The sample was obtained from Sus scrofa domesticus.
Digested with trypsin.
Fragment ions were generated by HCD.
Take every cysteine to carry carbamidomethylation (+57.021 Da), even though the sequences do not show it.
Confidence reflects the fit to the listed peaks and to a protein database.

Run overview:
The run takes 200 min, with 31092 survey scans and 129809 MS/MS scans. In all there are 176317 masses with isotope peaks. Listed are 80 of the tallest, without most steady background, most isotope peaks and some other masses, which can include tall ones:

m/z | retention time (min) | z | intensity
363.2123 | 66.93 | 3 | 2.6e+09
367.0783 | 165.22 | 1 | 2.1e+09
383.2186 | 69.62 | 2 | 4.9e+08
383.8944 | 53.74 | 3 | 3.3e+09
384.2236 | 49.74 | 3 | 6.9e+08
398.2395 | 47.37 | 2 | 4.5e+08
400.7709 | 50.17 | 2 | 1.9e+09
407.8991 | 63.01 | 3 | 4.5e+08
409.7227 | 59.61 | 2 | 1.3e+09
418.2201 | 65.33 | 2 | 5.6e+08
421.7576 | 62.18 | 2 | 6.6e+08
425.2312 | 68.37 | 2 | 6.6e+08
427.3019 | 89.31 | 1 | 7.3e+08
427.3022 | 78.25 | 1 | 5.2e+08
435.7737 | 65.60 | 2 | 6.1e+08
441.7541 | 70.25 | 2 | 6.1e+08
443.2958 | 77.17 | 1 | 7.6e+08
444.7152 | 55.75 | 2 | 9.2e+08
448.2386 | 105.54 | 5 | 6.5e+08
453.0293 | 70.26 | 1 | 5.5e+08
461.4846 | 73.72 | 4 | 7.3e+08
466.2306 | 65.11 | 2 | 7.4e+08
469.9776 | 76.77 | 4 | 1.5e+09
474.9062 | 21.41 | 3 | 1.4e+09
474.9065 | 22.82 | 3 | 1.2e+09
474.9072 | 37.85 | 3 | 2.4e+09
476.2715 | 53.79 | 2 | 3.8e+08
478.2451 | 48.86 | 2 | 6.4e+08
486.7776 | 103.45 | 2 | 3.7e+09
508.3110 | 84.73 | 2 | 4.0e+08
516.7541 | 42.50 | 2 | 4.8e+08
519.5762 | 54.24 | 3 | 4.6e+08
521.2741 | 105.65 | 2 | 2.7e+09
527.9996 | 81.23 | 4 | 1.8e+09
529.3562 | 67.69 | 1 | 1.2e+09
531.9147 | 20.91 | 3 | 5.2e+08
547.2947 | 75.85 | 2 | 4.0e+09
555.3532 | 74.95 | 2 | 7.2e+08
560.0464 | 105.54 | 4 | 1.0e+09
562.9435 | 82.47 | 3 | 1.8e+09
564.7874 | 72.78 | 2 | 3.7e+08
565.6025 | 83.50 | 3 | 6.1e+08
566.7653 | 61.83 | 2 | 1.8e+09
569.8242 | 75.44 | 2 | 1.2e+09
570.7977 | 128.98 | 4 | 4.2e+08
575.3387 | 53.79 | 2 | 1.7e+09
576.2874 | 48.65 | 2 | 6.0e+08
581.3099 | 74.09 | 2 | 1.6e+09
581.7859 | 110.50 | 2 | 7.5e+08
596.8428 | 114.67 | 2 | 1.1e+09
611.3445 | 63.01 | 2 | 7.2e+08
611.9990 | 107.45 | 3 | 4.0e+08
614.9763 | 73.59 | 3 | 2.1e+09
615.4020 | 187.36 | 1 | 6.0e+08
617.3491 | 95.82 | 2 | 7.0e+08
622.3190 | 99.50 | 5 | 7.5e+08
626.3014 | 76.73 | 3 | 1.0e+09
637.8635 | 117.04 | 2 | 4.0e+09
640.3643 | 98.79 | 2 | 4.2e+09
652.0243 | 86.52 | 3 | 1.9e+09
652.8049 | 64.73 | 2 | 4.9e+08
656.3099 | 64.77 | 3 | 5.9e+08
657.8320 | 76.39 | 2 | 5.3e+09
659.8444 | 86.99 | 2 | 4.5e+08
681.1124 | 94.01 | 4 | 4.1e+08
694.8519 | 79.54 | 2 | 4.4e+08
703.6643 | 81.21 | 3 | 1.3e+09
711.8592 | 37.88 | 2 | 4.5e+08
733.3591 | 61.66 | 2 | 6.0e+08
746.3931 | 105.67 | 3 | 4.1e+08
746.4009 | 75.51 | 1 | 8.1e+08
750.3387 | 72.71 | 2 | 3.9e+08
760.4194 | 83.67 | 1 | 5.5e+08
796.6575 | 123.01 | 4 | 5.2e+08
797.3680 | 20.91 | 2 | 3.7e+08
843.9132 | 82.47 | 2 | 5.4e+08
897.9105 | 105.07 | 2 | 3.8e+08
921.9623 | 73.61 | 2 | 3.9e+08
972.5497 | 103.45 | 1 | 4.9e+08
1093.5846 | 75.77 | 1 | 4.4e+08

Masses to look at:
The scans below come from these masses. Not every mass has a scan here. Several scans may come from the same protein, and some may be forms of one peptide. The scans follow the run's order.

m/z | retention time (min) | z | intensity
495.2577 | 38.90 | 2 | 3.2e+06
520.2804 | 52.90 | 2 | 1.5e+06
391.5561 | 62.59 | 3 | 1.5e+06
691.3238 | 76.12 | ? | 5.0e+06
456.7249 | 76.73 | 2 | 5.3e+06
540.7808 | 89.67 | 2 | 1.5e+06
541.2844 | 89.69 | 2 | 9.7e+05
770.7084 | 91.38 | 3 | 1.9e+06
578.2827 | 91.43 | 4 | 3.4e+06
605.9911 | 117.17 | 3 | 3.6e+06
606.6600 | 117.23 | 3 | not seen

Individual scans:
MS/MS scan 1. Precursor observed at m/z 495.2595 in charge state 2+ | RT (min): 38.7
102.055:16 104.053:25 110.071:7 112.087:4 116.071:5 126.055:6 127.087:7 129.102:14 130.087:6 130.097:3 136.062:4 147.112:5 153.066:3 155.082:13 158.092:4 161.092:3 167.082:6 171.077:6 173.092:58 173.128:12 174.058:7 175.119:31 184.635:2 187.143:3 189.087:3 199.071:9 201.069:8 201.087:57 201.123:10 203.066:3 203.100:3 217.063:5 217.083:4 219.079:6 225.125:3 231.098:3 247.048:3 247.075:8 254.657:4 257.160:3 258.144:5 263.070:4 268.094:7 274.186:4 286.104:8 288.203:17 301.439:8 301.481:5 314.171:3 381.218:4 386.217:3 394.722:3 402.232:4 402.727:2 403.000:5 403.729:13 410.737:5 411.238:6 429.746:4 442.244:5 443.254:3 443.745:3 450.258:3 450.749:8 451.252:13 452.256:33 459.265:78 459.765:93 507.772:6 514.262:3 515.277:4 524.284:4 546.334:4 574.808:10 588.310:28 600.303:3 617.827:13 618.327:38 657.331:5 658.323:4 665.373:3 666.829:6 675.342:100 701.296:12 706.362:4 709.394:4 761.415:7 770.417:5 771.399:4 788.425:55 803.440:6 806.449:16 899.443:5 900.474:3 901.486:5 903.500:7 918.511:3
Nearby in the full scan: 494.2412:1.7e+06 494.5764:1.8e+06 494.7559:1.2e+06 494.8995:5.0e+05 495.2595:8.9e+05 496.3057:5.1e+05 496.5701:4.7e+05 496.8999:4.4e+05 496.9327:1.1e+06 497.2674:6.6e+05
Top candidate: AELSEGQVR via the M+1 peak
How sure: 90%
From: a variant or close relative of Tropomyosin alpha-4 chain (TPM1, A0A4X1TXZ3)
Peak assignments:
| m/z | ion |
|---|---|
| 102.055 | imm. E |
| 112.087 | imm. R-NH3 |
| 158.092 | y(1)-NH3 |
| 173.092 | a(2) |
| 173.128 | int(LS-CO) |
| 175.119 | y(1) |
| 189.087 | int(SE-CO) |
| 199.071 | int(SE-H2O) |
| 201.087 | b(2) |
| 201.123 | int(LS) |
| 217.083 | int(SE) |
| 257.160 | y(2)-NH3 |
| 274.186 | y(2) |
| 314.171 | b(3) |
| 442.244 | y(4)-NH3 |
| 459.265 | y(4) |
| 588.310 | y(5) |
| 657.331 | y(6)-H2O |
| 675.342 | y(6) |
| 770.417 | y(7)-H2O |
| 771.399 | y(7)-NH3 |
| 788.425 | y(7) |

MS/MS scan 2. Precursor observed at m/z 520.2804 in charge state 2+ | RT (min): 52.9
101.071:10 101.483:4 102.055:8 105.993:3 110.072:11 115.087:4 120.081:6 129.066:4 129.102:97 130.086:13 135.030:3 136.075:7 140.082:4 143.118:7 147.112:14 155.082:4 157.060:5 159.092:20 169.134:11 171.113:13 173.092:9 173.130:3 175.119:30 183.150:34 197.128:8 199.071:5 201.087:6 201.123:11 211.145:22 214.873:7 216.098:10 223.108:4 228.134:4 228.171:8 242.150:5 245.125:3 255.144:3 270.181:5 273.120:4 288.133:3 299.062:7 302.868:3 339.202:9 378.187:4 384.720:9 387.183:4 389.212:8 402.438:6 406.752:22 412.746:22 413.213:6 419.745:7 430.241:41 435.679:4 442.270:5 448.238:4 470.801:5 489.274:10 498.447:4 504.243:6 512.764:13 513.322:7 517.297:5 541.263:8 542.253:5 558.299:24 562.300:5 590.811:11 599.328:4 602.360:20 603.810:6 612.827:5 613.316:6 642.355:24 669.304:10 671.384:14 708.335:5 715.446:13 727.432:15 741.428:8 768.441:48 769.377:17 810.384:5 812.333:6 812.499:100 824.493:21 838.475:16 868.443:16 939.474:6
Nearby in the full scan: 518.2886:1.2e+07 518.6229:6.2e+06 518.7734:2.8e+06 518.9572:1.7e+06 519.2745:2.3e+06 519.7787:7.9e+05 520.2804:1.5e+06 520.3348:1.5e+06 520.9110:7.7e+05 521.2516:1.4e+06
Top candidate: GDVPLQPSAR
How sure: 90%
From: Myosin light chain kinase, smooth muscle (A0A8D1CAG3)
Peak assignments:
| m/z | ion |
|---|---|
| 101.071 | imm. Q |
| 175.119 | y(1) |
| 384.720 | y(7)^2 |
| 413.213 | y(4)-NH3 |
| 430.241 | y(4) |
| 558.299 | y(5) |
| 671.384 | y(6) |
| 768.441 | y(7) |

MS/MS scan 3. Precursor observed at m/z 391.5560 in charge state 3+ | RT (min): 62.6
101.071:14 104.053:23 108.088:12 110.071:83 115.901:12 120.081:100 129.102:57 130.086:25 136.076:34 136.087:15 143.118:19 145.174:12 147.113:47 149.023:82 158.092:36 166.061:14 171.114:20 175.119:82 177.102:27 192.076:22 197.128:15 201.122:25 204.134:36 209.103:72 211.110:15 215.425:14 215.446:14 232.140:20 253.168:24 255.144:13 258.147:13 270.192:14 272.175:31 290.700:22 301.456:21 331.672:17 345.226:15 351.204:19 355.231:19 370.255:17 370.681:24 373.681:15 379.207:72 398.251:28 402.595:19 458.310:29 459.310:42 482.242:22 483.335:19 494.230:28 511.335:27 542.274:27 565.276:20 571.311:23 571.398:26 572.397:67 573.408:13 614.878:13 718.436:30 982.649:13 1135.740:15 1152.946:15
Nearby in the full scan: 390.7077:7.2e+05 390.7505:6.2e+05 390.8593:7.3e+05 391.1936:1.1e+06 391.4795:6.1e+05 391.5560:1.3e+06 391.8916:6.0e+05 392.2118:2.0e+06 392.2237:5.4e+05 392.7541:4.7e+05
Top candidate: LRQLPADFGR
How sure: 99%
From: Leucine-rich repeat-containing protein 59 (A0A4X1U0J7)
Peak assignments:
| m/z | ion |
|---|---|
| 101.071 | imm. Q |
| 120.081 | imm. F |
| 158.092 | y(1)-NH3 |
| 175.119 | y(1) |
| 232.140 | y(2) |
| 253.168 | b(2)-NH3 |
| 270.192 | b(2) |
| 370.255 | a(3) |
| 379.207 | y(3) |
| 398.251 | b(3) |
| 511.335 | b(4) |
| 565.276 | y(5) |

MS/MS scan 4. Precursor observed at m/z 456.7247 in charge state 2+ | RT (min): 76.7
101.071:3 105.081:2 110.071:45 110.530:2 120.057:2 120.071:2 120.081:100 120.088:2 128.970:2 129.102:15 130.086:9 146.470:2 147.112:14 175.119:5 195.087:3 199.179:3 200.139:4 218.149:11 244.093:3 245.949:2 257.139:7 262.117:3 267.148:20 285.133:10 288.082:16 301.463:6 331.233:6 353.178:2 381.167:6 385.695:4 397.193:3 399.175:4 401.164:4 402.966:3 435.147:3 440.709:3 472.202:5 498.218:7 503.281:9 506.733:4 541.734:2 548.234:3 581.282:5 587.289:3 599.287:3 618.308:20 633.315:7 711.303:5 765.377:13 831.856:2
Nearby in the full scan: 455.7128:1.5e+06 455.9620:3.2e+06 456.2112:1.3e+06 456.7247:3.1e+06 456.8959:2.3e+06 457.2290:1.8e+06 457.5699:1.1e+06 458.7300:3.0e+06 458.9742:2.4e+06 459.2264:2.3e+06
Top candidate: FFDGDLAK
How sure: 99%
From: Glucosamine-6-phosphate isomerase (GNPDA1, A0A8D1P903)
Peak assignments:
| m/z | ion |
|---|---|
| 120.081 | imm. F |
| 129.102 | y(1)-H2O |
| 130.086 | y(1)-NH3 |
| 147.112 | y(1) |
| 200.139 | y(2)-H2O |
| 218.149 | y(2) |
| 267.148 | a(2) |
| 288.082 | int(DGD) |
| 331.233 | y(3) |
| 401.164 | int(DGDL) |
| 435.147 | int(FDGD) |
| 503.281 | y(5) |
| 618.308 | y(6) |
| 765.377 | y(7) |

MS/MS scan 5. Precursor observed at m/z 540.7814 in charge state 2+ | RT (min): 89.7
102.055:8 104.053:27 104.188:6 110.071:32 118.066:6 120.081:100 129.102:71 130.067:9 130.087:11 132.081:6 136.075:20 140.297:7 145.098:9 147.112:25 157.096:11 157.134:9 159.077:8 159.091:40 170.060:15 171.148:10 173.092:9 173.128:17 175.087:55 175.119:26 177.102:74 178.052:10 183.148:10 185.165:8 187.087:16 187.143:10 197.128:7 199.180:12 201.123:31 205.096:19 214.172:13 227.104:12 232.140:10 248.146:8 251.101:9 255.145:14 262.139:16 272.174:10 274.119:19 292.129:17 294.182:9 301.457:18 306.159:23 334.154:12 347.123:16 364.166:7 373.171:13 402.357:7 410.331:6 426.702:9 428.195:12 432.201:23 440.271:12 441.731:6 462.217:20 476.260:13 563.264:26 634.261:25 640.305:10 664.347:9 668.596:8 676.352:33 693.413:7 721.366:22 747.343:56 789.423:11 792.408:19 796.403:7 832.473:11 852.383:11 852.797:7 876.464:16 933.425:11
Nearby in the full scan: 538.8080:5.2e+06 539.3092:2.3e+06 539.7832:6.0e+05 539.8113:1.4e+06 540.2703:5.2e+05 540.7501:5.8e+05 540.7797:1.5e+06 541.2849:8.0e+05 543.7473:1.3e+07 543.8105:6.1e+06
Top candidate: GFSLLTAEDK
How sure: 99%
From: Poly [ADP-ribose] polymerase (PARP1, A0A0B8RZA8)
Peak assignments:
| m/z | ion |
|---|---|
| 102.055 | imm. E |
| 120.081 | imm. F |
| 129.102 | y(1)-H2O |
| 130.087 | y(1)-NH3 |
| 147.112 | y(1) |
| 177.102 | a(2) |
| 187.087 | b(2)-H2O |
| 205.096 | b(2) |
| 262.139 | y(2) |
| 274.119 | b(3)-H2O |
| 292.129 | b(3) |
| 373.171 | y(3)-H2O |
| 462.217 | y(4) |
| 563.264 | y(5) |
| 676.352 | y(6) |
| 876.464 | y(8) |

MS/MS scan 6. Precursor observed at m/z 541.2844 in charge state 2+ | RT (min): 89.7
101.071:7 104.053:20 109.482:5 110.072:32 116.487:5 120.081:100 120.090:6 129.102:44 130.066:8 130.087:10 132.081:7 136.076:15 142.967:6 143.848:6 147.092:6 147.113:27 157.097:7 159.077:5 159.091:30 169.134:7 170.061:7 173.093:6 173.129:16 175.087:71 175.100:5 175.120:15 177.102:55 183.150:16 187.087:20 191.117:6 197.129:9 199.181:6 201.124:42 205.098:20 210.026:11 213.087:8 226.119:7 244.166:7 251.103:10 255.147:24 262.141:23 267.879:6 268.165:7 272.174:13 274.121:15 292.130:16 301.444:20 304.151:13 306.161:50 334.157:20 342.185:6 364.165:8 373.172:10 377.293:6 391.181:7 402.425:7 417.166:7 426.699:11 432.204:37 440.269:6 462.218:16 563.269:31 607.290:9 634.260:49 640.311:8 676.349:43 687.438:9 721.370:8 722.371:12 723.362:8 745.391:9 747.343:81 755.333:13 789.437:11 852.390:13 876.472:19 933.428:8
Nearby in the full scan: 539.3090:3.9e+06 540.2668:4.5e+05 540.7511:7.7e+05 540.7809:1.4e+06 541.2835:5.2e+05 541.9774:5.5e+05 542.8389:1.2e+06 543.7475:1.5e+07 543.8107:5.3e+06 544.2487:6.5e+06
Top candidate: GFSLLTAEDK via the M+1 peak
How sure: 99%
From: Poly [ADP-ribose] polymerase (PARP1, A0A0B8RZA8)
Peak assignments:
| m/z | ion |
|---|---|
| 120.081 | imm. F |
| 129.102 | y(1)-H2O |
| 130.087 | y(1)-NH3 |
| 147.113 | y(1) |
| 177.102 | a(2) |
| 187.087 | b(2)-H2O |
| 205.098 | b(2) |
| 262.141 | y(2) |
| 274.121 | b(3)-H2O |
| 292.130 | b(3) |
| 373.172 | y(3)-H2O |
| 391.181 | y(3) |
| 462.218 | y(4) |
| 563.269 | y(5) |
| 676.349 | y(6) |
| 789.437 | y(7) |
| 876.472 | y(8) |

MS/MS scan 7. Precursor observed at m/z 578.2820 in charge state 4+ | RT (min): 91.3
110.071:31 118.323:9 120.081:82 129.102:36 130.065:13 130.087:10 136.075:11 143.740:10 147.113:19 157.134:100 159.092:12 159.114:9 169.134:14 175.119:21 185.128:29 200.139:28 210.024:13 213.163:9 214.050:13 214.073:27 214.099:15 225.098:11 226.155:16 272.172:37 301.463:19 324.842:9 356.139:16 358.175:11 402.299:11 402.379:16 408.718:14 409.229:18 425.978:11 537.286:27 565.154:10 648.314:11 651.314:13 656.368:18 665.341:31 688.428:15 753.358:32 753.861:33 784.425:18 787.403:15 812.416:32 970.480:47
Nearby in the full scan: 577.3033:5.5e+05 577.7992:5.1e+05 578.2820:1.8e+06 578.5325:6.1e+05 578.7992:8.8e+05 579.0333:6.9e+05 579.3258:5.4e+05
Top candidate: AIEEGVSHMWTVSAFQQHPR
How sure: 90%
From: Glucosamine-6-phosphate isomerase (GNPDA1, A0A8D1P903)
Peak assignments:
| m/z | ion |
|---|---|
| 110.071 | imm. H |
| 120.081 | imm. F |
| 157.134 | a(2) |
| 159.092 | imm. W |
| 175.119 | y(1) |
| 185.128 | b(2) |
| 225.098 | int(SH) |
| 272.172 | y(2) |
| 356.139 | int(SHM) |
| 409.229 | y(3) |
| 537.286 | y(4) |
| 648.314 | y(5)-NH3 |
| 665.341 | y(5) |
| 812.416 | y(6) |
| 970.480 | y(8) |

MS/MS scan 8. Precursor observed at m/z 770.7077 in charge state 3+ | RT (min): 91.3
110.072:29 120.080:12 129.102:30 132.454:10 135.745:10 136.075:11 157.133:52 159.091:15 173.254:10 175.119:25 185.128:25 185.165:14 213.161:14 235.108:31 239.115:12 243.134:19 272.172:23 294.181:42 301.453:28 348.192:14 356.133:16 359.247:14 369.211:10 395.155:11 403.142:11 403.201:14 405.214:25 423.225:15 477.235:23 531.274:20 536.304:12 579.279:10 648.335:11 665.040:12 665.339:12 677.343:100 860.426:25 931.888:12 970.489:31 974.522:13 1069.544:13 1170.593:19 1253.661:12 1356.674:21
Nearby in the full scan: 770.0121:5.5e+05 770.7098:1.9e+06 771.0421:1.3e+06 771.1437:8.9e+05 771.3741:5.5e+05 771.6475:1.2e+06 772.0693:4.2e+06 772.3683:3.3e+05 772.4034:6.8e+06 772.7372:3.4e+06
Same neutral mass as scan 7, in a different charge state and at about the same time. Recurring here: scan 7's b(2), y(1), y(2), y(5) and y(8).
Top candidate: AIEEGVSHMWTVSAFQQHPR
How sure: 90%
From: Glucosamine-6-phosphate isomerase (GNPDA1, A0A8D1P903)
Peak assignments:
| m/z | ion |
|---|---|
| 110.072 | imm. H |
| 120.080 | imm. F |
| 157.133 | a(2) |
| 159.091 | imm. W |
| 175.119 | y(1) |
| 185.128 | b(2) |
| 272.172 | y(2) |
| 403.201 | b(8)-H2O^2 |
| 405.214 | int(VSAF) |
| 477.235 | y(8)-NH3^2 |
| 665.339 | y(5) |
| 970.489 | y(8) |
| 1069.544 | y(9) |
| 1170.593 | y(10) |
| 1356.674 | y(11) |

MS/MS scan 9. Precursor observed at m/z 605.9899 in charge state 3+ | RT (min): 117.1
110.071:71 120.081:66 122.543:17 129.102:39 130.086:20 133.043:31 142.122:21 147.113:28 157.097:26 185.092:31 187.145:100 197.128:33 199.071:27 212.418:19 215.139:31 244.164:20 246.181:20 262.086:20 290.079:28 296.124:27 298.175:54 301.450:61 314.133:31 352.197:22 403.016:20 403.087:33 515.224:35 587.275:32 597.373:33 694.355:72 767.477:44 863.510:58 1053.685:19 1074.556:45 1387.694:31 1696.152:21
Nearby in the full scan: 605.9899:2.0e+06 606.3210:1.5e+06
Top candidate: LTTLPSEFCGLTHLVK
How sure: 90%
From: Leucine-rich repeat-containing protein 59 (A0A4X1U0J7)
Peak assignments:
| m/z | ion |
|---|---|
| 110.071 | imm. H |
| 120.081 | imm. F |
| 129.102 | y(1)-H2O |
| 130.086 | y(1)-NH3 |
| 133.043 | imm. C(cam) |
| 147.113 | y(1) |
| 157.097 | int(PS-CO) |
| 185.092 | int(PS) |
| 187.145 | a(2) |
| 197.128 | b(2)-H2O |
| 215.139 | b(2) |
| 246.181 | y(2) |
| 296.124 | int(PSE-H2O) |
| 298.175 | b(3)-H2O |
| 314.133 | int(PSE) |
| 352.197 | int(LTH) |
| 597.373 | y(5) |
| 694.355 | y(12)^2 |
| 767.477 | y(7) |
| 1387.694 | y(12) |

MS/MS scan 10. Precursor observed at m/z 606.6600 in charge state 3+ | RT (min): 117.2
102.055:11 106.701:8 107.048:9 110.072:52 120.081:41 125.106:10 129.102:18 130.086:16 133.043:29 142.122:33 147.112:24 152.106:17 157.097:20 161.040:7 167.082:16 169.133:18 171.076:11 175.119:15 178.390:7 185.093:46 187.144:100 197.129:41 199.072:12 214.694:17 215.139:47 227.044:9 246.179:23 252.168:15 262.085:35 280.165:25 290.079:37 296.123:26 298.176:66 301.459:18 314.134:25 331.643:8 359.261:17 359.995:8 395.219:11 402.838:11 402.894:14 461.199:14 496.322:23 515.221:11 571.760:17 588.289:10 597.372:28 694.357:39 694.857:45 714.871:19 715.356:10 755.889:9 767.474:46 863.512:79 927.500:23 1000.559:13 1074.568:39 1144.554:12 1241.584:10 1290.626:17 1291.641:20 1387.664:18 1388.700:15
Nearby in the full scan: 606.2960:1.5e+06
Top candidate: LTTLPSEFCGLTHLVK via the M+2 peak
How sure: 99%
From: Leucine-rich repeat-containing protein 59 (A0A4X1U0J7)
Peak assignments:
| m/z | ion |
|---|---|
| 102.055 | imm. E |
| 110.072 | imm. H |
| 120.081 | imm. F |
| 129.102 | y(1)-H2O |
| 130.086 | y(1)-NH3 |
| 133.043 | imm. C(cam) |
| 147.112 | y(1) |
| 157.097 | int(PS-CO) |
| 167.082 | int(PS-H2O) |
| 185.093 | int(PS) |
| 187.144 | a(2) |
| 197.129 | b(2)-H2O |
| 215.139 | b(2) |
| 246.179 | y(2) |
| 296.123 | int(PSE-H2O) |
| 298.176 | b(3)-H2O |
| 314.134 | int(PSE) |
| 359.261 | y(3) |
| 461.199 | int(PSEF) |
| 496.322 | y(4) |
| 597.372 | y(5) |
| 694.357 | y(12)^2 |
| 694.857 | y(12)^2 13C |
| 767.474 | y(7) |
| 927.500 | y(8) |
| 1074.568 | y(9) |
| 1290.626 | y(11) |

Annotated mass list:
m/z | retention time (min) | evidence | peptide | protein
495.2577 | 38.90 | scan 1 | AELSEGQVR via the M+1 peak | a variant or close relative of TPM1
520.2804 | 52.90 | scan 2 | GDVPLQPSAR | Myosin light chain kinase, smooth muscle (A0A8D1CAG3)
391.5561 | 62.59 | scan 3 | LRQLPADFGR | Leucine-rich repeat-containing protein 59 (A0A4X1U0J7)
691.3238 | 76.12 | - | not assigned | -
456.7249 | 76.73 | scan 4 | FFDGDLAK | GNPDA1
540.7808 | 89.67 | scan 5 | GFSLLTAEDK | PARP1
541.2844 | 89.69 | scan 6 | GFSLLTAEDK via the M+1 peak | PARP1
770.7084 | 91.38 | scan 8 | AIEEGVSHMWTVSAFQQHPR | GNPDA1
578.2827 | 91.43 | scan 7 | AIEEGVSHMWTVSAFQQHPR | GNPDA1
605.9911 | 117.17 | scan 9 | LTTLPSEFCGLTHLVK | Leucine-rich repeat-containing protein 59 (A0A4X1U0J7)
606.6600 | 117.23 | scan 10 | LTTLPSEFCGLTHLVK via the M+2 peak | Leucine-rich repeat-containing protein 59 (A0A4X1U0J7)

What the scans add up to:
- Scans 3, 9 and 10: 2 peptides of Leucine-rich repeat-containing protein 59 (A0A4X1U0J7). These scans cover residues 49-64 and 72-81 of its 301 residues.
- Scans 4, 7 and 8: 2 peptides of Glucosamine-6-phosphate isomerase (GNPDA1, A0A8D1P903). These scans cover residues 193-200 and 235-254 of its 309 residues.